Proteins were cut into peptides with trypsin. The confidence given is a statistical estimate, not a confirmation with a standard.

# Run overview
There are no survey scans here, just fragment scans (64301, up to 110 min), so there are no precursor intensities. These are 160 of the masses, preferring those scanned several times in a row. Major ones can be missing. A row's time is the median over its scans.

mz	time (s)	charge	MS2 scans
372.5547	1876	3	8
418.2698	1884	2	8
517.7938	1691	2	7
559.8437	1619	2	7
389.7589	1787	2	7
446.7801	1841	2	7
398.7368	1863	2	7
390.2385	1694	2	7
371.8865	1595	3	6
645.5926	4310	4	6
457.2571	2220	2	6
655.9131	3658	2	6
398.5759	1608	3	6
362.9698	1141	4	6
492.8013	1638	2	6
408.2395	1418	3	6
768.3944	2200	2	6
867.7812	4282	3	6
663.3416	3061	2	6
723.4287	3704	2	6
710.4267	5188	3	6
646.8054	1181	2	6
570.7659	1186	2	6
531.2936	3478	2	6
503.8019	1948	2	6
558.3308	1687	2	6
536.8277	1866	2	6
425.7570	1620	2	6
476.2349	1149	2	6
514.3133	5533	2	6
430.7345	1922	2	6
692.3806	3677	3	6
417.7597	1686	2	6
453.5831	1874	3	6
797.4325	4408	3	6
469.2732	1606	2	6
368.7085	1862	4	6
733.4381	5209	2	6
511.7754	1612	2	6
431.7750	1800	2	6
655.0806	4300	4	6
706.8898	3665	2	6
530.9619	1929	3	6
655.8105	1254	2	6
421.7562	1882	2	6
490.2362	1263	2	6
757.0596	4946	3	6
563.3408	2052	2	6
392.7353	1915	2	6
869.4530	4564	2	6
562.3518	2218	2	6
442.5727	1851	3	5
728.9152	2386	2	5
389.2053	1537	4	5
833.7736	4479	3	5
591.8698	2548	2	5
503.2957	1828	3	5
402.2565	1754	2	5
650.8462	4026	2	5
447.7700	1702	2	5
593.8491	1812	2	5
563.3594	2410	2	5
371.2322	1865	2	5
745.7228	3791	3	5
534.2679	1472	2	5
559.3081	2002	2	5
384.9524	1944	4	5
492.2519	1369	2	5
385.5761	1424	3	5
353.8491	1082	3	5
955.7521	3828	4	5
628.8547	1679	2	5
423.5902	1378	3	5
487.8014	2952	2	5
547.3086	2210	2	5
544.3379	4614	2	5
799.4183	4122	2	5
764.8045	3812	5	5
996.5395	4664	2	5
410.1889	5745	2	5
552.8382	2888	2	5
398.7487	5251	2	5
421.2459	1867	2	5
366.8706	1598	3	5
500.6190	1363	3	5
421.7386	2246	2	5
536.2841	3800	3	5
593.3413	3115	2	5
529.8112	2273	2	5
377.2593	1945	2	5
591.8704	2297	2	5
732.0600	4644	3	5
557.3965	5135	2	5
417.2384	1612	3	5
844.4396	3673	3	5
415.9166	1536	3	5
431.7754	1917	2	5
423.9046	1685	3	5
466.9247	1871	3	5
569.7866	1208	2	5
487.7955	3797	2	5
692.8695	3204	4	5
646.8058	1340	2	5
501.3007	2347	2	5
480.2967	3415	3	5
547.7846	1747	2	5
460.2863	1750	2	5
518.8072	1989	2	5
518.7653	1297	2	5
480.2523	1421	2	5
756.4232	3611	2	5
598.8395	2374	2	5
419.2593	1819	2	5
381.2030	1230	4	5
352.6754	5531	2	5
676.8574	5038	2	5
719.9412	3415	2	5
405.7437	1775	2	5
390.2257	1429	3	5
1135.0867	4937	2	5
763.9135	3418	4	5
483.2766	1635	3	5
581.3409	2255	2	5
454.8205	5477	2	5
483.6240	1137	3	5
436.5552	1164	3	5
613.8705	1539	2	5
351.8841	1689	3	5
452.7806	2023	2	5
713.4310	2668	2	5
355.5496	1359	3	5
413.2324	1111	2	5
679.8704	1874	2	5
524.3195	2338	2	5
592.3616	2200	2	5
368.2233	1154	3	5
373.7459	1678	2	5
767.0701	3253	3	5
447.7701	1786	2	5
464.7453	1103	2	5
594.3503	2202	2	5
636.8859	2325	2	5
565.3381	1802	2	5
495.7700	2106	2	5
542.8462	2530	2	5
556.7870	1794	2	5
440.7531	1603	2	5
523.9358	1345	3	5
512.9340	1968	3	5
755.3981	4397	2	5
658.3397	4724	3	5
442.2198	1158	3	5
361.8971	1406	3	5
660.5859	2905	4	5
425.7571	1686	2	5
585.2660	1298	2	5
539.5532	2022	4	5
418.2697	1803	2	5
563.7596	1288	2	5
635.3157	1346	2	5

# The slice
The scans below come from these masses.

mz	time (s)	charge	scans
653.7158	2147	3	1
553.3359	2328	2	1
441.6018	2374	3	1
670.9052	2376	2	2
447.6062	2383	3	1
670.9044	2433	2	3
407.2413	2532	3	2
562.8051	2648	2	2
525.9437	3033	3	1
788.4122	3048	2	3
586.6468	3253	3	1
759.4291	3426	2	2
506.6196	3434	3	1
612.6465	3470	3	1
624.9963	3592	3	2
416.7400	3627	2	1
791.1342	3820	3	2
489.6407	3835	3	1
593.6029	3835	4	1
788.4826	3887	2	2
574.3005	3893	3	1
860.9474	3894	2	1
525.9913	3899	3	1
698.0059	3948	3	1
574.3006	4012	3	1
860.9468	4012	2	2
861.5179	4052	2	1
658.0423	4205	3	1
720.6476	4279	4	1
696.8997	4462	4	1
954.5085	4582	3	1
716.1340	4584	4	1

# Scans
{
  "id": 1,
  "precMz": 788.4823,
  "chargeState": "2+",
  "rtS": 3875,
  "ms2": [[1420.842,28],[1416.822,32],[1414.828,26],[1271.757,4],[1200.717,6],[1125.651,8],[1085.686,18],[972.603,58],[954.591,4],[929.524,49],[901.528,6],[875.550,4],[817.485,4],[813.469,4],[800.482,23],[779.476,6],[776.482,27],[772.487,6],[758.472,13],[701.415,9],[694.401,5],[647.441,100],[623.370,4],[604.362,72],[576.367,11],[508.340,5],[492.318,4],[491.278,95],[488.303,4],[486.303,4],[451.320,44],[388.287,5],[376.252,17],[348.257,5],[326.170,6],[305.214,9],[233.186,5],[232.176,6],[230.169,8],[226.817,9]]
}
Call: (+304.21)-ADLPVEPVK(+304.21)
ID confidence: very high
Labelled peaks: 451.320 = y1, 647.441 = y3, 776.482 = y4, 875.550 = y5, 972.603 = y6, 1085.686 = y7, 1200.717 = y8, 376.252 = b1, 491.278 = b2, 604.362 = b3, 701.415 = b4, 800.482 = b5, 929.524 = b6, 1125.651 = b8, 758.472 = y4-H2O, 954.591 = y6-H2O, 348.257 = a1, 576.367 = a3, 772.487 = a5, 901.528 = a6, 779.476 = parent-H2O++, 326.170 = int. DLP, 305.214 = intact tag

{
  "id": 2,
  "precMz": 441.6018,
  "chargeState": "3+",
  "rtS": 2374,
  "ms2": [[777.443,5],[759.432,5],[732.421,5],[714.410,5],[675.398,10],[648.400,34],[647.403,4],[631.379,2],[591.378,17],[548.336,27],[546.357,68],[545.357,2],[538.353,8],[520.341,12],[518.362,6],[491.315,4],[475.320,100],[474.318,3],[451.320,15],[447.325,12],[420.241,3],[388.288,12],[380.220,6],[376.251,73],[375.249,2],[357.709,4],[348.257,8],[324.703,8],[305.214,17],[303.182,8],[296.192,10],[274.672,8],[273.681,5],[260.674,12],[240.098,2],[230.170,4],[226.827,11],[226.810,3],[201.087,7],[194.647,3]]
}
Call: (+304.21)-AVAEGAS(-18.01)K(+304.21)
ID confidence: high
Labelled peaks: 451.320 = y1, 520.341 = y2, 260.674 = y2++, 591.378 = y3, 296.192 = y3++, 648.400 = y4, 324.703 = y4++, 777.443 = y5, 376.251 = b1, 475.320 = b2, 546.357 = b3, 675.398 = b4, 732.421 = b5, 631.379 = y4-NH3, 759.432 = y5-H2O, 380.220 = y5-H2O++, 714.410 = b5-H2O, 348.257 = a1, 447.325 = a2, 518.362 = a3, 647.403 = a4, 201.087 = int. AE, 305.214 = intact tag

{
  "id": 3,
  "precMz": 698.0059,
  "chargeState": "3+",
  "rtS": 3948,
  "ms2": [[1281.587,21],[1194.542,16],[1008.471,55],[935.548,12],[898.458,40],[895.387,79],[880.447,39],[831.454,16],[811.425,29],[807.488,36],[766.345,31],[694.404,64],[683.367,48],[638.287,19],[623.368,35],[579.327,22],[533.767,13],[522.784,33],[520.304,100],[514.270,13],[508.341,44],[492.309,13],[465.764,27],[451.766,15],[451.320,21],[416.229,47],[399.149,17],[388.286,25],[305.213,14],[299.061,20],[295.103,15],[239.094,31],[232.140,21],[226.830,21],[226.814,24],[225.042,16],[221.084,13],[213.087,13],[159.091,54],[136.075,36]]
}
Call: (+304.21)-SGAYQSWIEQNYEGR
ID confidence: very high
Labelled peaks: 232.140 = y2, 638.287 = y5, 766.345 = y6, 895.387 = y7, 1008.471 = y8, 1194.542 = y9, 1281.587 = y10, 520.304 = b3, 683.367 = b4, 811.425 = b5, 898.458 = b6, 880.447 = b6-H2O, 492.309 = a3, 136.075 = Y immonium, 159.091 = W immonium, 305.213 = intact tag

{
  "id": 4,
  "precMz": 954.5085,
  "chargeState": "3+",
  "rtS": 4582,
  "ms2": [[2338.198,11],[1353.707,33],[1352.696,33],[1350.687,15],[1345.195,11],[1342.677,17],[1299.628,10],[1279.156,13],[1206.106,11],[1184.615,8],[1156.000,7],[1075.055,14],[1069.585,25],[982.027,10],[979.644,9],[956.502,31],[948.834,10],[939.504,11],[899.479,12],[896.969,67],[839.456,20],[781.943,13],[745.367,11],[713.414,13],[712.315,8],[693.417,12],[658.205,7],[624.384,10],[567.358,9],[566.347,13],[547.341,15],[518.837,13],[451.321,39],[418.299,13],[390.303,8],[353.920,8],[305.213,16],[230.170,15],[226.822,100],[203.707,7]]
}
Call: (+304.21)-IEK(+304.21)GPNWEDDLGGEFDK(+304.21)
ID confidence: very high
Labelled peaks: 451.321 = y1, 566.347 = y2, 713.414 = y3, 899.479 = y5, 956.502 = y6, 1069.585 = y7, 1184.615 = y8, 1299.628 = y9, 418.299 = b1, 547.341 = b2, 979.644 = b3, 518.837 = b4++, 567.358 = b5++, 624.384 = b6++, 781.943 = b8++, 839.456 = b9++, 896.969 = b10++, 982.027 = b12++, 1075.055 = b14++, 1206.106 = b16++, 390.303 = a1, 948.834 = parent-NH3+++, 305.213 = intact tag

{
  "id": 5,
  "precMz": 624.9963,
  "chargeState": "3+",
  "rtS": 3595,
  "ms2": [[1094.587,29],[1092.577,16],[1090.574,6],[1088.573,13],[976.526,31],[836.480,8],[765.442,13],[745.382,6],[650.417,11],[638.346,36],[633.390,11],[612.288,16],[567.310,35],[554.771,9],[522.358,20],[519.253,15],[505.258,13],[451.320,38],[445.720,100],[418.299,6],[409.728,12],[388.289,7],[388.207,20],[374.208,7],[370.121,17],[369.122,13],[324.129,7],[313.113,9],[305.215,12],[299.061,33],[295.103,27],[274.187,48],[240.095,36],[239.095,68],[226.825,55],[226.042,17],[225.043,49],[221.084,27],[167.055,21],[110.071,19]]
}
Call: (+304.21)-FDAHDFADQAK(+304.21)
ID confidence: very high
Labelled peaks: 451.320 = y1, 522.358 = y2, 650.417 = y3, 765.442 = y4, 836.480 = y5, 567.310 = b2, 638.346 = b3, 388.207 = b4++, 445.720 = b5++, 519.253 = b6++, 554.771 = b7++, 612.288 = b8++, 633.390 = y3-NH3, 324.129 = int. DAH, 110.071 = H immonium, 305.215 = intact tag

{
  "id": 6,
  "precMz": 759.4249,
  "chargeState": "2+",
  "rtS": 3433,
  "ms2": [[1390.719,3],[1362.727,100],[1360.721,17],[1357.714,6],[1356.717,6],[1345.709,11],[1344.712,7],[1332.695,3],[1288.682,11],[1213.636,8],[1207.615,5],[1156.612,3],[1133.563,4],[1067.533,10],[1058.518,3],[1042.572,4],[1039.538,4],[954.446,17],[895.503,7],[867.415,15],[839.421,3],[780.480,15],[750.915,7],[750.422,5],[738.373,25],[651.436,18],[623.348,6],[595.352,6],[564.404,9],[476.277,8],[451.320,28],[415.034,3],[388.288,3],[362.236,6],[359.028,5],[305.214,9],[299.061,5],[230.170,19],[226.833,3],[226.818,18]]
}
Call: (+304.21)-GNFDESLK(+304.21)
ID confidence: very high
Labelled peaks: 451.320 = y1, 564.404 = y2, 651.436 = y3, 780.480 = y4, 895.503 = y5, 1042.572 = y6, 1156.612 = y7, 362.236 = b1, 476.277 = b2, 623.348 = b3, 738.373 = b4, 867.415 = b5, 954.446 = b6, 1067.533 = b7, 595.352 = a3, 839.421 = a5, 1039.538 = a7, 750.422 = parent-H2O++, 750.915 = parent-NH3++, 305.214 = intact tag

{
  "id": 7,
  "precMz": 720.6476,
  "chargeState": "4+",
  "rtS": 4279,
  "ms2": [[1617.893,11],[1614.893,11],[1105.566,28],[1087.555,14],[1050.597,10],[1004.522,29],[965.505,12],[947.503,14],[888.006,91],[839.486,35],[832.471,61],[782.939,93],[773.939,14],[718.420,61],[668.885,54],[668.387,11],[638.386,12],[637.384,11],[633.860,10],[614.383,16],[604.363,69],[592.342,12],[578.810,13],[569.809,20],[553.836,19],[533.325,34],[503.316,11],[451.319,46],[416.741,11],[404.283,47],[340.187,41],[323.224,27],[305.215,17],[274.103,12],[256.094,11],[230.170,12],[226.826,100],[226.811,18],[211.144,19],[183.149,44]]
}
Call: no peptide assigned

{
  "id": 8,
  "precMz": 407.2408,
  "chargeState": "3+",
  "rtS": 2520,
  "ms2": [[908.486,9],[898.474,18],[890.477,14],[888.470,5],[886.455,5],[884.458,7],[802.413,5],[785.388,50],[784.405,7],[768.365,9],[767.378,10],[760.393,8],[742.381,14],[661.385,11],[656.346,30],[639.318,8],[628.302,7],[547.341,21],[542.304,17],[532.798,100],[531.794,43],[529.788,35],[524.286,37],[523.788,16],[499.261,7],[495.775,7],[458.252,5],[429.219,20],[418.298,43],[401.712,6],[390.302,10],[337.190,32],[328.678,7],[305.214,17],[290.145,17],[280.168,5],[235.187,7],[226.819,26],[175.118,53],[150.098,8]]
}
Call: (+304.21)-LENLRDR
ID confidence: high
Labelled peaks: 175.118 = y1, 290.145 = y2, 280.168 = y4++, 337.190 = y5++, 802.413 = y6, 401.712 = y6++, 418.298 = b1, 547.341 = b2, 661.385 = b3, 429.219 = y3-NH3, 542.304 = y4-NH3, 656.346 = y5-NH3, 328.678 = y5-NH3++, 784.405 = y6-H2O, 785.388 = y6-NH3, 390.302 = a1, 499.261 = int. NLRD, 305.214 = intact tag

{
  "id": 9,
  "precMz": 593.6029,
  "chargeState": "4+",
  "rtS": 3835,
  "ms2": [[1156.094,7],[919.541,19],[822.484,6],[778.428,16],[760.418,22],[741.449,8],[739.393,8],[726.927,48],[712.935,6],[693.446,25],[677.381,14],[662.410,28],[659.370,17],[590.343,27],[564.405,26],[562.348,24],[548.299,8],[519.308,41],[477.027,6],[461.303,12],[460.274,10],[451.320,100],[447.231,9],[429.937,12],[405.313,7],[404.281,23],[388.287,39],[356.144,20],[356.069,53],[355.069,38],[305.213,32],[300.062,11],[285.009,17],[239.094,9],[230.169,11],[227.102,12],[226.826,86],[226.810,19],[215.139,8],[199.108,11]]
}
Call: (+304.21)-VN(+0.98)ASTLK(+304.21)EPEEIK(+304.21)
ID confidence: very high
Labelled peaks: 451.320 = y1, 564.405 = y2, 693.446 = y3, 822.484 = y4, 919.541 = y5, 460.274 = y5++, 404.281 = b1, 519.308 = b2, 590.343 = b3, 677.381 = b4, 778.428 = b5, 662.410 = b7++, 726.927 = b8++, 659.370 = b4-H2O, 760.418 = b5-H2O, 562.348 = a3, 199.108 = int. EP-CO, 215.139 = int. TL, 227.102 = int. EP, 356.144 = int. EPE, 305.213 = intact tag

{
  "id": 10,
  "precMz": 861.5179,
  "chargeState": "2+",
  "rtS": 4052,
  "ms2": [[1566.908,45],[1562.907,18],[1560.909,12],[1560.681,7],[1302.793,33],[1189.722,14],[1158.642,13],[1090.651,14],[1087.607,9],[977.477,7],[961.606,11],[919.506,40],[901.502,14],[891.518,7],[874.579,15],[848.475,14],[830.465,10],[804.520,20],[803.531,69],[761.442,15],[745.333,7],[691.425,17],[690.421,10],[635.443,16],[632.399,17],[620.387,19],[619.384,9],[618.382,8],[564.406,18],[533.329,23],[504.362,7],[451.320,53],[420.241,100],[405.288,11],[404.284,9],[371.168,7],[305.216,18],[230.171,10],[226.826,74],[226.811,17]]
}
Call: (+304.21)-DLVESAPAALK(+304.21)
ID confidence: very high
Labelled peaks: 451.320 = y1, 564.406 = y2, 635.443 = y3, 803.531 = y5, 874.579 = y6, 961.606 = y7, 1090.651 = y8, 1189.722 = y9, 1302.793 = y10, 420.241 = b1, 533.329 = b2, 632.399 = b3, 761.442 = b4, 848.475 = b5, 919.506 = b6, 1087.607 = b8, 1158.642 = b9, 830.465 = b5-H2O, 901.502 = b6-H2O, 891.518 = a6, 305.216 = intact tag

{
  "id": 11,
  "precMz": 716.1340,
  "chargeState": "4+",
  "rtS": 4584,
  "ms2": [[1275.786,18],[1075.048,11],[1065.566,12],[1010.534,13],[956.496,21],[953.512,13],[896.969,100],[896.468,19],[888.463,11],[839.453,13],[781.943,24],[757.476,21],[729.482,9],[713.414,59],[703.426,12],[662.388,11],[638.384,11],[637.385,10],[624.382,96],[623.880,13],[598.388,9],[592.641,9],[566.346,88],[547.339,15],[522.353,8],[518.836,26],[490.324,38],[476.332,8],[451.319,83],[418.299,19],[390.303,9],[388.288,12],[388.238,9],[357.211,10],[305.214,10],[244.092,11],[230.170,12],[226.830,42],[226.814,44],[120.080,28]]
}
Same neutral mass as scan 4, at another charge and at about the same time. Recurring here: scan 4's b8++, b9++, b10++, b14++, y1, y2, y3 and y6.
Call: (+304.21)-IEK(+304.21)GPNWEDDLGGEFDK(+304.21)
ID confidence: very high
Labelled peaks: 451.319 = y1, 566.346 = y2, 713.414 = y3, 357.211 = y3++, 956.496 = y6, 418.299 = b1, 547.339 = b2, 490.324 = b3++, 518.836 = b4++, 624.382 = b6++, 781.943 = b8++, 839.453 = b9++, 896.969 = b10++, 953.512 = b11++, 1010.534 = b13++, 1075.048 = b14++, 888.463 = b10-NH3++, 390.303 = a1, 244.092 = int. GGE, 120.080 = F immonium, 305.214 = intact tag

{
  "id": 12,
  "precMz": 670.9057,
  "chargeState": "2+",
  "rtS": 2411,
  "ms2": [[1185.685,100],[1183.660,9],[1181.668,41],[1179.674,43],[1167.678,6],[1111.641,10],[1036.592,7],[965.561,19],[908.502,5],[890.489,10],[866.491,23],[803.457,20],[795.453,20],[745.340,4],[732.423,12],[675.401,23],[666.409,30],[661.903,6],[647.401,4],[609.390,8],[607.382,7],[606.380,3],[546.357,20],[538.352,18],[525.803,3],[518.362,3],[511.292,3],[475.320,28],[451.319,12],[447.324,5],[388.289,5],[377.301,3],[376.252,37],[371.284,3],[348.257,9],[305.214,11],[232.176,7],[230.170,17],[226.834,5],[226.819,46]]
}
Against scan 2, the neutral mass is about 18.01 Da heavier. Shared peaks include scan 2's b1, b2, b3, b4, b5 and y1. Moved by the same mass: that scan's y2 to 538.352, y3 to 609.390, y4 to 666.409, y5 to 795.453.
Call: (+304.21)-AVAEGASK(+304.21)
ID confidence: very high
Labelled peaks: 451.319 = y1, 538.352 = y2, 609.390 = y3, 666.409 = y4, 795.453 = y5, 866.491 = y6, 965.561 = y7, 376.252 = b1, 475.320 = b2, 546.357 = b3, 675.401 = b4, 732.423 = b5, 803.457 = b6, 890.489 = b7, 348.257 = a1, 447.324 = a2, 518.362 = a3, 647.401 = a4, 661.903 = parent-H2O++, 305.214 = intact tag

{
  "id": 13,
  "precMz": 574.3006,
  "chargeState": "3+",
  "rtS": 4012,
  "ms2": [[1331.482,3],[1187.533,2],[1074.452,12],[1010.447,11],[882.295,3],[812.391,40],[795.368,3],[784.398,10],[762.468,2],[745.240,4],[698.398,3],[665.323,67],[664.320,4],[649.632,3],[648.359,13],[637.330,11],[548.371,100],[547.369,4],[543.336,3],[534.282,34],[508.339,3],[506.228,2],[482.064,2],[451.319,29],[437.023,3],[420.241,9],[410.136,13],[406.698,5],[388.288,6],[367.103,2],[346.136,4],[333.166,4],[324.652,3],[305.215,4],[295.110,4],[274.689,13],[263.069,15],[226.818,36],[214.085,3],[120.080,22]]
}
Call: (+304.21)-DNMFM(+15.99)DVPK(+304.21)
ID confidence: very high
Labelled peaks: 451.319 = y1, 548.371 = y2, 274.689 = y2++, 762.468 = y4, 420.241 = b1, 534.282 = b2, 665.323 = b3, 812.391 = b4, 1074.452 = b6, 795.368 = b4-NH3, 1010.447 = b6-CH4SO, 637.330 = a3, 784.398 = a4, 263.069 = int. M(+15.99)D, 295.110 = int. FM(+15.99), 410.136 = int. FM(+15.99)D, 120.080 = F immonium, 305.215 = intact tag

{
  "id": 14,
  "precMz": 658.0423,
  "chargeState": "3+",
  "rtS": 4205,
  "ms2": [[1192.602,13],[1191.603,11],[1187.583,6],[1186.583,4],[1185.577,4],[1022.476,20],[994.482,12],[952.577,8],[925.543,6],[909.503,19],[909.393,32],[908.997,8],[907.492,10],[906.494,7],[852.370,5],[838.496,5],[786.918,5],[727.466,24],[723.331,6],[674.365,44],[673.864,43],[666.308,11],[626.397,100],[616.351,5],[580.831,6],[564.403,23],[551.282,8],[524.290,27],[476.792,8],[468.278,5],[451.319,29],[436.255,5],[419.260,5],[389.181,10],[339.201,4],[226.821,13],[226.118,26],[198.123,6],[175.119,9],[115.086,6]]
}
Call: (+304.21)-DRLTAADLADPQLLR
ID confidence: high
Labelled peaks: 175.119 = y1, 626.397 = y5, 925.543 = y8, 524.290 = b7++, 580.831 = b8++, 616.351 = b9++, 673.864 = b10++, 339.201 = int. PQL, 674.365 = b10++ iso1

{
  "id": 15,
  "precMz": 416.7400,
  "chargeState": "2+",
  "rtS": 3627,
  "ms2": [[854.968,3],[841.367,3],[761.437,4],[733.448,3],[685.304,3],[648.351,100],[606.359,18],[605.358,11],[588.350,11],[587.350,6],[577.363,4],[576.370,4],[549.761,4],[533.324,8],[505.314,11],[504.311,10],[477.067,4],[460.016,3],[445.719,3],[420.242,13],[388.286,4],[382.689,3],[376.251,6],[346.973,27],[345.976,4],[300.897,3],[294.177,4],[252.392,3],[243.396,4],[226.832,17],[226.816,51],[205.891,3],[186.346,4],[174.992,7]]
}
Call: none found

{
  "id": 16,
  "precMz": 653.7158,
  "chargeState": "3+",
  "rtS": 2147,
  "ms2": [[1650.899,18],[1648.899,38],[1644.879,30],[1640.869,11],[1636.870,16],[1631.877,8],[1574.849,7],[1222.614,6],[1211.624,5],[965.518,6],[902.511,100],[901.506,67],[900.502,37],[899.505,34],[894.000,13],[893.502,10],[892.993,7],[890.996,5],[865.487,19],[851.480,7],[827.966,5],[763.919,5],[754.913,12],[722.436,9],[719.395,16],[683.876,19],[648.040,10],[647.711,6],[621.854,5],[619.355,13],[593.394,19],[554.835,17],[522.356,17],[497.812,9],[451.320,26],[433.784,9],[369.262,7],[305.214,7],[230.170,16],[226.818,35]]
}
Call: (+304.21)-K(+304.21)Q(+0.98)QNEEAAK(+304.21)
ID confidence: high
Also possible: (+304.21)-K(+304.21)QQ(+0.98)NEEAAK(+304.21) (very low)
Labelled peaks (best match): 451.320 = y1, 522.356 = y2, 593.394 = y3, 722.436 = y4, 851.480 = y5, 965.518 = y6, 1222.614 = y8, 369.262 = b1++, 433.784 = b2++, 497.812 = b3++, 554.835 = b4++, 619.355 = b5++, 683.876 = b6++, 719.395 = b7++, 754.913 = b8++, 647.711 = parent-H2O+++, 648.040 = parent-NH3+++, 305.214 = intact tag

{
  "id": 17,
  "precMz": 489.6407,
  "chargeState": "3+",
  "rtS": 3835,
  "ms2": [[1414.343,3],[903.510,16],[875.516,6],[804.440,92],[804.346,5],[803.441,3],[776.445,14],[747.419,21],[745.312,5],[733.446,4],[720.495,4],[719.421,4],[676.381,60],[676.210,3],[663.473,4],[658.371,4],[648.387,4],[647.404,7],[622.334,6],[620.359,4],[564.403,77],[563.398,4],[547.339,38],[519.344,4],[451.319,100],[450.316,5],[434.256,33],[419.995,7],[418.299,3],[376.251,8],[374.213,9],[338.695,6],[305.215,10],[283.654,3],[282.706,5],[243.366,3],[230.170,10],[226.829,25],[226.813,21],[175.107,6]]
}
Call: (+304.21)-EIEAGVLK(+304.21)
ID confidence: very high
Labelled peaks: 451.319 = y1, 564.403 = y2, 282.706 = y2++, 663.473 = y3, 720.495 = y4, 434.256 = b1, 547.339 = b2, 676.381 = b3, 747.419 = b4, 804.440 = b5, 903.510 = b6, 658.371 = b3-H2O, 519.344 = a2, 648.387 = a3, 719.421 = a4, 776.445 = a5, 875.516 = a6, 305.215 = intact tag

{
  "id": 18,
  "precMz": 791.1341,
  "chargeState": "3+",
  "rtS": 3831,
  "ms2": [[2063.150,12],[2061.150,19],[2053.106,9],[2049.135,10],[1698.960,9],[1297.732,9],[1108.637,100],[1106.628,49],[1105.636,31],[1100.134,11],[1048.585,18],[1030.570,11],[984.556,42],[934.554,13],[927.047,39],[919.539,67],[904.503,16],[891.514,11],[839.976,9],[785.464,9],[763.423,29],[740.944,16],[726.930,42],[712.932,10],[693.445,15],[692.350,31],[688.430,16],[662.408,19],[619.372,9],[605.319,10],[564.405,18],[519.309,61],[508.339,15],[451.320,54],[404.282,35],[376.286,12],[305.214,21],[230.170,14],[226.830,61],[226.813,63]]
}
The same neutral mass as scan 9, at another charge and at about the same time. Shared peaks include scan 9's b1, b2, b7++, b8++, y1, y2, y3 and y5.
Call: (+304.21)-VN(+0.98)ASTLK(+304.21)EPEEIK(+304.21)
ID confidence: very high
Labelled peaks: 451.320 = y1, 564.405 = y2, 693.445 = y3, 919.539 = y5, 1048.585 = y6, 740.944 = y7++, 927.047 = y11++, 984.556 = y12++, 404.282 = b1, 519.309 = b2, 891.514 = b6, 662.408 = b7++, 726.930 = b8++, 839.976 = b10++, 904.503 = b11++, 1030.570 = y6-H2O, 376.286 = a1, 785.464 = parent-NH3+++, 305.214 = intact tag

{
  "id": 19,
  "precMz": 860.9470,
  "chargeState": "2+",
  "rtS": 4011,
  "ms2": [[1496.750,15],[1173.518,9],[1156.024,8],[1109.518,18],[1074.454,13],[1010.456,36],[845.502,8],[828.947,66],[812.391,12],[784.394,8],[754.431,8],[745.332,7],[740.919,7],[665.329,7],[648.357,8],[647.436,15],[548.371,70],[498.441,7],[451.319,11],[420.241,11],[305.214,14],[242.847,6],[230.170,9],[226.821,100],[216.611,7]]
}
Same neutral mass as scan 13, in a different charge state and at about the same time. Shared peaks include scan 13's b1, b3, b4, b6, y1 and y2.
Call: (+304.21)-DNMFM(+15.99)DVPK(+304.21)
ID confidence: very high
Labelled peaks: 451.319 = y1, 548.371 = y2, 647.436 = y3, 420.241 = b1, 665.329 = b3, 812.391 = b4, 1074.454 = b6, 1173.518 = b7, 845.502 = y5-CH4SO, 1010.456 = b6-CH4SO, 1109.518 = b7-CH4SO, 784.394 = a4, 828.947 = parent-CH4SO++, 305.214 = intact tag

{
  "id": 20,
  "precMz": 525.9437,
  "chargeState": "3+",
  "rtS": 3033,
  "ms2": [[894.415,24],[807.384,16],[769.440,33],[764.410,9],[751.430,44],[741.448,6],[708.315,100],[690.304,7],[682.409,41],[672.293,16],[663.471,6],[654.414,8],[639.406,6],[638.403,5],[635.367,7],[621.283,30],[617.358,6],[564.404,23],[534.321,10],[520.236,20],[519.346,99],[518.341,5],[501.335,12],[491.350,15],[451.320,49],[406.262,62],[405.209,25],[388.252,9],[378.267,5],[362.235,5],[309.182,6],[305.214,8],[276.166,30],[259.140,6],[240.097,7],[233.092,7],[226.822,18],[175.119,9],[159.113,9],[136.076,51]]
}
Call: (+304.21)-TIYSVSTDETR
ID confidence: very high
Labelled peaks: 175.119 = y1, 276.166 = y2, 405.209 = y3, 520.236 = y4, 621.283 = y5, 708.315 = y6, 807.384 = y7, 894.415 = y8, 406.262 = b1, 519.346 = b2, 682.409 = b3, 769.440 = b4, 259.140 = y2-NH3, 690.304 = y6-H2O, 501.335 = b2-H2O, 751.430 = b4-H2O, 378.267 = a1, 491.350 = a2, 654.414 = a3, 741.448 = a4, 136.076 = Y immonium, 305.214 = intact tag

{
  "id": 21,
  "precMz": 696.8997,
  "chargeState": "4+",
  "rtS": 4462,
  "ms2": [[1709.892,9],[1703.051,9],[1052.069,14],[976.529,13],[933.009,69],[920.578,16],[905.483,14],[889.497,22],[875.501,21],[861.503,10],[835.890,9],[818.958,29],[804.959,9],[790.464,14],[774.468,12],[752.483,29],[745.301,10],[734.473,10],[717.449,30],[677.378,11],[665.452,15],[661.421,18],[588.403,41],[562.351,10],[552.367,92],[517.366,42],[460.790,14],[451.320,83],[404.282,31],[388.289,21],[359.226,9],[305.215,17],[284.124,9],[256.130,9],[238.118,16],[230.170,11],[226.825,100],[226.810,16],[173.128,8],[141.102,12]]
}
Call: (+304.21)-VLAEGN(+0.98)ADEK(+304.21)LDPASLTK(+304.21)
ID confidence: very high
Labelled peaks: 451.320 = y1, 552.367 = y2, 665.452 = y3, 752.483 = y4, 920.578 = y6, 460.790 = y6++, 404.282 = b1, 517.366 = b2, 588.403 = b3, 717.449 = b4, 774.468 = b5, 889.497 = b6, 818.958 = b10++, 875.501 = b11++, 933.009 = b12++, 734.473 = y4-H2O, 861.503 = a6, 238.118 = int. PAS-H2O, 256.130 = int. PAS, 284.124 = int. DPA, 562.351 = int. EK(+304.21), 661.421 = int. K(+304.21)LD, 677.378 = int. DEK(+304.21), 790.464 = int. DEK(+304.21)L, 305.215 = intact tag

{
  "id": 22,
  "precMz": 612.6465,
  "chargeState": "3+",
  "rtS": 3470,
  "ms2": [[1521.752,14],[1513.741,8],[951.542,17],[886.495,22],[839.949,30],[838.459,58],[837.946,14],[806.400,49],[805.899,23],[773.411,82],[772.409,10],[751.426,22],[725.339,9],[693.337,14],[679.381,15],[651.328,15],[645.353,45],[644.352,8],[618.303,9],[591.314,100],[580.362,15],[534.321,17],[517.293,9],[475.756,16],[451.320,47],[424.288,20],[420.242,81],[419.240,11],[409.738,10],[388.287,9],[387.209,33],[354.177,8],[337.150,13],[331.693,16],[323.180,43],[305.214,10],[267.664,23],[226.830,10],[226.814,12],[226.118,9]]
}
Call: (+304.21)-FM(+15.99)ATDRDYEVLR
ID confidence: high
Labelled peaks: 679.381 = y5, 475.756 = y7++, 725.339 = b9++, 424.288 = a1, 591.314 = parent-CH4SO+++, 305.214 = intact tag
Apparently also in the isolation window: (+304.21)-DPQQIISGNEK(+304.21) (3+), giving 451.320 = y1, 517.293 = b2, 580.362 = y2, 645.353 = b3, 751.426 = y4, 773.411 = b4, 838.459 = y5, 886.495 = b5, 951.542 = y6

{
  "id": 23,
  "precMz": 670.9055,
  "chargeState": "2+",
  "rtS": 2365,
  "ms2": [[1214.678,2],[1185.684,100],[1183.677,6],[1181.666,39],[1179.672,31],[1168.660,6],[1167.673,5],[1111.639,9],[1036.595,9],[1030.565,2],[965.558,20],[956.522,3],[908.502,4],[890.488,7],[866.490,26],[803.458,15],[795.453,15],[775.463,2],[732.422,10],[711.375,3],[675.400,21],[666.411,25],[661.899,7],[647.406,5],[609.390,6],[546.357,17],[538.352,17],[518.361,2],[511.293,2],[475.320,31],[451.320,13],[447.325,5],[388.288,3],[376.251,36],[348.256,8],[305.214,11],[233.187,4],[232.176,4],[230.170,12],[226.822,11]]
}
Same precursor as scan 12. The peaks in common include scan 12's b7, y1, y2, y3, y4, y5, y6 and y7.
Call: (+304.21)-AVAEGASK(+304.21)
ID confidence: very high
Labelled peaks: 451.320 = y1, 538.352 = y2, 609.390 = y3, 666.411 = y4, 795.453 = y5, 866.490 = y6, 965.558 = y7, 376.251 = b1, 475.320 = b2, 546.357 = b3, 675.400 = b4, 732.422 = b5, 803.458 = b6, 890.488 = b7, 348.256 = a1, 447.325 = a2, 518.361 = a3, 647.406 = a4, 775.463 = a6, 661.899 = parent-H2O++, 305.214 = intact tag

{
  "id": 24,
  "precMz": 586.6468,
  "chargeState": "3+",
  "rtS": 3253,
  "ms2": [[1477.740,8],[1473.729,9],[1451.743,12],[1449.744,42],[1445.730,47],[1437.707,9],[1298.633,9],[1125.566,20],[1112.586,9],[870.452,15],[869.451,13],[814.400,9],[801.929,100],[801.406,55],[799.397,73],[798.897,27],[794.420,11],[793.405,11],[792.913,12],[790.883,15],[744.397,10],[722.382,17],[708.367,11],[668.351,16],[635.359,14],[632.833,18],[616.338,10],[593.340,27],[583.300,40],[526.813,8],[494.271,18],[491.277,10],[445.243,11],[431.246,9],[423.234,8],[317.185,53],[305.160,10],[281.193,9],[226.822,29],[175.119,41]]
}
Call: (+304.21)-RGDQQFEVATFR
ID confidence: very high
Labelled peaks: 175.119 = y1, 423.234 = y3, 494.271 = y4, 593.340 = y5, 722.382 = y6, 869.451 = y7, 1125.566 = y9, 317.185 = b3++, 445.243 = b5++, 583.300 = b7++, 632.833 = b8++, 668.351 = b9++, 305.160 = y2-NH3, 616.338 = b3-NH3, 744.397 = b4-NH3

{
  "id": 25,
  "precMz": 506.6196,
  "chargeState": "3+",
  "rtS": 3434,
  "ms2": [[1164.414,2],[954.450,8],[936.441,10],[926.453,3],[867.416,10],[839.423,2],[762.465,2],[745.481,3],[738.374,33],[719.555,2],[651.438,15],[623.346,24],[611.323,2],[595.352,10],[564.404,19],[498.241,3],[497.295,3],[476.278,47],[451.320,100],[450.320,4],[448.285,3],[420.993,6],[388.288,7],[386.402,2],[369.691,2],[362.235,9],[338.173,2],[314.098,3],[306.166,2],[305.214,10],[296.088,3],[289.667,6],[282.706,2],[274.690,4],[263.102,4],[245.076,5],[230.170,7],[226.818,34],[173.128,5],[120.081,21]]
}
Same neutral mass as scan 6, in a different charge state and at about the same time. Shared peaks include scan 6's b2, b3, b4, b5, b6, y1, y2 and y3.
Call: (+304.21)-GNFDESLK(+304.21)
ID confidence: very high
Labelled peaks: 451.320 = y1, 564.404 = y2, 282.706 = y2++, 651.438 = y3, 362.235 = b1, 476.278 = b2, 623.346 = b3, 738.374 = b4, 867.416 = b5, 954.450 = b6, 762.465 = y4-H2O, 936.441 = b6-H2O, 448.285 = a2, 595.352 = a3, 839.423 = a5, 926.453 = a6, 245.076 = int. DE, 263.102 = int. FD, 120.081 = F immonium, 305.214 = intact tag

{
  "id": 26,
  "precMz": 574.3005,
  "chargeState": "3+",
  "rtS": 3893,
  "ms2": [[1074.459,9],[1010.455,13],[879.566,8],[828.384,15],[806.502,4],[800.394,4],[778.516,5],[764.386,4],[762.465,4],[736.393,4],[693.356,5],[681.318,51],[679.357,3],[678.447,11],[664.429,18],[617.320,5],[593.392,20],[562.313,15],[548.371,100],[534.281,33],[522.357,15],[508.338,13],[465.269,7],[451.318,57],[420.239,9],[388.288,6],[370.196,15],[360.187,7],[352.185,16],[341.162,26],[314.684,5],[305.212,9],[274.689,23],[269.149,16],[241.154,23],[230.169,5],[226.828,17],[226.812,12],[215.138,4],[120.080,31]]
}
The same neutral mass as scan 19, in a different charge state, but 2 min earlier. A modification may sit on another residue here, which would move the fragments between the two sites. Shared peaks include scan 19's b1, b6, y1 and y2.
Call: (+304.21)-DNM(+15.99)FMDVPK(+304.21)
ID confidence: very high
Labelled peaks: 451.318 = y1, 548.371 = y2, 274.689 = y2++, 762.465 = y4, 420.239 = b1, 534.281 = b2, 681.318 = b3, 828.384 = b4, 1074.459 = b6, 617.320 = b3-CH4SO, 764.386 = b4-CH4SO, 1010.455 = b6-CH4SO, 800.394 = a4, 120.080 = F immonium, 305.212 = intact tag

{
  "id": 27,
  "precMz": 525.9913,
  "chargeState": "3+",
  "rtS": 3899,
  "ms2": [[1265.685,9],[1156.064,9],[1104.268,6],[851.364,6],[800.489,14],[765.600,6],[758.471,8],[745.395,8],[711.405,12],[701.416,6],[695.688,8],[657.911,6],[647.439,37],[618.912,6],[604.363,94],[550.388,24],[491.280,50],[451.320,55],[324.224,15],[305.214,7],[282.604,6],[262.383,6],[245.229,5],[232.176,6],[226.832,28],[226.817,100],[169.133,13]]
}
Same neutral mass as scan 1, at another charge and at about the same time. The peaks in common include scan 1's b2, b3, b4, b5, y1 and y3.
Call: (+304.21)-ADLPVEPVK(+304.21)
ID confidence: very high
Labelled peaks: 451.320 = y1, 550.388 = y2, 647.439 = y3, 324.224 = y3++, 491.280 = b2, 604.363 = b3, 701.416 = b4, 800.489 = b5, 758.471 = y4-H2O, 305.214 = intact tag

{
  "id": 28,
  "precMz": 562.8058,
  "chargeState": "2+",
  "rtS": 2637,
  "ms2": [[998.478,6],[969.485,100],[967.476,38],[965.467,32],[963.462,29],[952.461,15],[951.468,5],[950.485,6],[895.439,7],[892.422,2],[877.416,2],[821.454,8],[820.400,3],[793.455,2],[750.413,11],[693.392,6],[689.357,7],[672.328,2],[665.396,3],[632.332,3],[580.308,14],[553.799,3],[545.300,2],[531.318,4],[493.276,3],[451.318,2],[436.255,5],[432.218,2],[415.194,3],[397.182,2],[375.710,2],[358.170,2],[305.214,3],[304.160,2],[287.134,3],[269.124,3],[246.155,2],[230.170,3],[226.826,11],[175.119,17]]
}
Call: (+304.21)-MGSIGAER
ID confidence: very high
Labelled peaks: 175.119 = y1, 304.160 = y2, 432.218 = y4, 545.300 = y5, 632.332 = y6, 689.357 = y7, 436.255 = b1, 493.276 = b2, 580.308 = b3, 693.392 = b4, 750.413 = b5, 821.454 = b6, 950.485 = b7, 287.134 = y2-NH3, 358.170 = y3-NH3, 415.194 = y4-NH3, 672.328 = y7-NH3, 665.396 = a4, 793.455 = a6, 553.799 = parent-H2O++, 305.214 = intact tag

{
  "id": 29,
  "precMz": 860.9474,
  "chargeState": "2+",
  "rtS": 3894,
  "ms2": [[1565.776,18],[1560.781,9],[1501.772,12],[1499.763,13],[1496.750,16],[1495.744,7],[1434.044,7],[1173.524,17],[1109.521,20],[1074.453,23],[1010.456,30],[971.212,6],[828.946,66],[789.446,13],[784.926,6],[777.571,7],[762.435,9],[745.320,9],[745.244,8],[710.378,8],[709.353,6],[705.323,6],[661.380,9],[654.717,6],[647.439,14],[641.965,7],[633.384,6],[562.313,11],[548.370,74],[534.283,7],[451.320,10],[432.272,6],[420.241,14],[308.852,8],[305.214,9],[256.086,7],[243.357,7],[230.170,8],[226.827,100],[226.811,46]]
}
Same neutral mass as scan 13, in a different charge state, but 2 min earlier. A modification may sit on another residue here, which would move the fragments between the two sites. Recurring here: scan 13's b1, b2, b6, y1 and y2.
Call: (+304.21)-DNM(+15.99)FMDVPK(+304.21)
ID confidence: low
Also possible: (+304.21)-DNMFM(+15.99)DVPK(+304.21) (very low)
Labelled peaks (best match): 451.320 = y1, 548.370 = y2, 647.439 = y3, 420.241 = b1, 534.283 = b2, 1074.453 = b6, 1173.524 = b7, 1010.456 = b6-CH4SO, 1109.521 = b7-CH4SO, 828.946 = parent-CH4SO++, 305.214 = intact tag

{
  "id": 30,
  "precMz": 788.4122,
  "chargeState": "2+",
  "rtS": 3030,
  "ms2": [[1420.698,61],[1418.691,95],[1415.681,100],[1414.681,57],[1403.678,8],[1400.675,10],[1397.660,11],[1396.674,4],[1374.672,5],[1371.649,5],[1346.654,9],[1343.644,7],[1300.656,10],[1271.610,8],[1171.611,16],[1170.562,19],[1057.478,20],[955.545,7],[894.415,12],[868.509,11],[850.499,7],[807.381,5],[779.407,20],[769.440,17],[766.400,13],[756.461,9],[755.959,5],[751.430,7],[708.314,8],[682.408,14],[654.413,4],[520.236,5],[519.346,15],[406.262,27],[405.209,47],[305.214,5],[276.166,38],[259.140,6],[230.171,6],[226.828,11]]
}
The same neutral mass as scan 20, at another charge and at about the same time. The peaks in common include scan 20's b3, b4, y2, y3, y4, y6, y7 and y8.
Call: (+304.21)-TIYSVSTDETR
ID confidence: very high
Labelled peaks: 276.166 = y2, 405.209 = y3, 520.236 = y4, 708.314 = y6, 807.381 = y7, 894.415 = y8, 1057.478 = y9, 1170.562 = y10, 406.262 = b1, 519.346 = b2, 682.408 = b3, 769.440 = b4, 868.509 = b5, 955.545 = b6, 1171.611 = b8, 1300.656 = b9, 259.140 = y2-NH3, 751.430 = b4-H2O, 850.499 = b5-H2O, 654.413 = a3, 779.407 = parent-H2O++, 305.214 = intact tag

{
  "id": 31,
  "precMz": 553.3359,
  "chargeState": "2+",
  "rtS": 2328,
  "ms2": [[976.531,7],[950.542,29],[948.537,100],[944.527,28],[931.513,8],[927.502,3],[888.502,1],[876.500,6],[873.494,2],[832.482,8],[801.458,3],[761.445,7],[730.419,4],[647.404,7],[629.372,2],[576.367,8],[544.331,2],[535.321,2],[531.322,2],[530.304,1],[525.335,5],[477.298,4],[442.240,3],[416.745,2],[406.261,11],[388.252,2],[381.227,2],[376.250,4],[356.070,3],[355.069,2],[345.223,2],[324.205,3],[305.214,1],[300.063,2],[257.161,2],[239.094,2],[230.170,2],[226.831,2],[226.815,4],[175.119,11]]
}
Call: (+304.21)-ATVANAVR
ID confidence: very high
Labelled peaks: 175.119 = y1, 345.223 = y3, 530.304 = y5, 629.372 = y6, 730.419 = y7, 376.250 = b1, 477.298 = b2, 576.367 = b3, 647.404 = b4, 761.445 = b5, 832.482 = b6, 257.161 = y2-NH3, 442.240 = y4-NH3, 544.331 = parent-H2O++, 305.214 = intact tag

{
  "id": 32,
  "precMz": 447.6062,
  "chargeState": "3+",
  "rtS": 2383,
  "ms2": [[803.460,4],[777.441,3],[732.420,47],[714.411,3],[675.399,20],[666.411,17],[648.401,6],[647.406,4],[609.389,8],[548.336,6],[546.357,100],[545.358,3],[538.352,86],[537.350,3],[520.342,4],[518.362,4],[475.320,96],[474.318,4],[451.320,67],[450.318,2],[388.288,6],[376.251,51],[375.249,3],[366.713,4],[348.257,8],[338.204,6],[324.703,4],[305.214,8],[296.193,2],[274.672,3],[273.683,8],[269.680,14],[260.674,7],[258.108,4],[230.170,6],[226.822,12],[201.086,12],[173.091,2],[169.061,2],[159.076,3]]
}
Same neutral mass as scan 12, at another charge and at about the same time. The peaks in common include scan 12's b3, b4, b5, b6, y1, y2, y3 and y4.
Call: (+304.21)-AVAEGASK(+304.21)
ID confidence: very high
Labelled peaks: 451.320 = y1, 538.352 = y2, 269.680 = y2++, 609.389 = y3, 666.411 = y4, 376.251 = b1, 475.320 = b2, 546.357 = b3, 675.399 = b4, 732.420 = b5, 803.460 = b6, 520.342 = y2-H2O, 260.674 = y2-H2O++, 296.193 = y3-H2O++, 648.401 = y4-H2O, 324.703 = y4-H2O++, 777.441 = y5-H2O, 714.411 = b5-H2O, 348.257 = a1, 518.362 = a3, 647.406 = a4, 159.076 = int. AS, 173.091 = int. AE-CO, 201.086 = int. AE, 258.108 = int. AEG, 305.214 = intact tag

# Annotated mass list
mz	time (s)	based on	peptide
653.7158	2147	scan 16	(+304.21)-K(+304.21)Q(+0.98)QNEEAAK(+304.21) (site uncertain)
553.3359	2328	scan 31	(+304.21)-ATVANAVR
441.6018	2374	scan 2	(+304.21)-AVAEGAS(-18.01)K(+304.21)
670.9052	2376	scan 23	(+304.21)-AVAEGASK(+304.21)
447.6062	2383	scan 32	(+304.21)-AVAEGASK(+304.21)
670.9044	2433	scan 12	(+304.21)-AVAEGASK(+304.21)
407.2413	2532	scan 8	(+304.21)-LENLRDR
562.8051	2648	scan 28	(+304.21)-MGSIGAER
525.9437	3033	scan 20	(+304.21)-TIYSVSTDETR
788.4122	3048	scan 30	(+304.21)-TIYSVSTDETR
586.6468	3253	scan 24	(+304.21)-RGDQQFEVATFR
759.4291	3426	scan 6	(+304.21)-GNFDESLK(+304.21)
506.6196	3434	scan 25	(+304.21)-GNFDESLK(+304.21)
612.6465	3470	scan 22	(+304.21)-FM(+15.99)ATDRDYEVLR
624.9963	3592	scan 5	(+304.21)-FDAHDFADQAK(+304.21)
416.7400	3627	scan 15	no label
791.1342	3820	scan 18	(+304.21)-VN(+0.98)ASTLK(+304.21)EPEEIK(+304.21)
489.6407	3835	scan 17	(+304.21)-EIEAGVLK(+304.21)
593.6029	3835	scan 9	(+304.21)-VN(+0.98)ASTLK(+304.21)EPEEIK(+304.21)
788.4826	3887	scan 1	(+304.21)-ADLPVEPVK(+304.21)
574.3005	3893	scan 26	(+304.21)-DNM(+15.99)FMDVPK(+304.21)
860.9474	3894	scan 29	(+304.21)-DNM(+15.99)FMDVPK(+304.21) (site uncertain)
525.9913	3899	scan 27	(+304.21)-ADLPVEPVK(+304.21)
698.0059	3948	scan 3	(+304.21)-SGAYQSWIEQNYEGR
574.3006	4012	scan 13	(+304.21)-DNMFM(+15.99)DVPK(+304.21)
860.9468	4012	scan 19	(+304.21)-DNMFM(+15.99)DVPK(+304.21)
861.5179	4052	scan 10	(+304.21)-DLVESAPAALK(+304.21)
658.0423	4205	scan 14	(+304.21)-DRLTAADLADPQLLR
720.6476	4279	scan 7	no label
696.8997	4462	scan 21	(+304.21)-VLAEGN(+0.98)ADEK(+304.21)LDPASLTK(+304.21)
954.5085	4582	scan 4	(+304.21)-IEK(+304.21)GPNWEDDLGGEFDK(+304.21)
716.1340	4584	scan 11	(+304.21)-IEK(+304.21)GPNWEDDLGGEFDK(+304.21)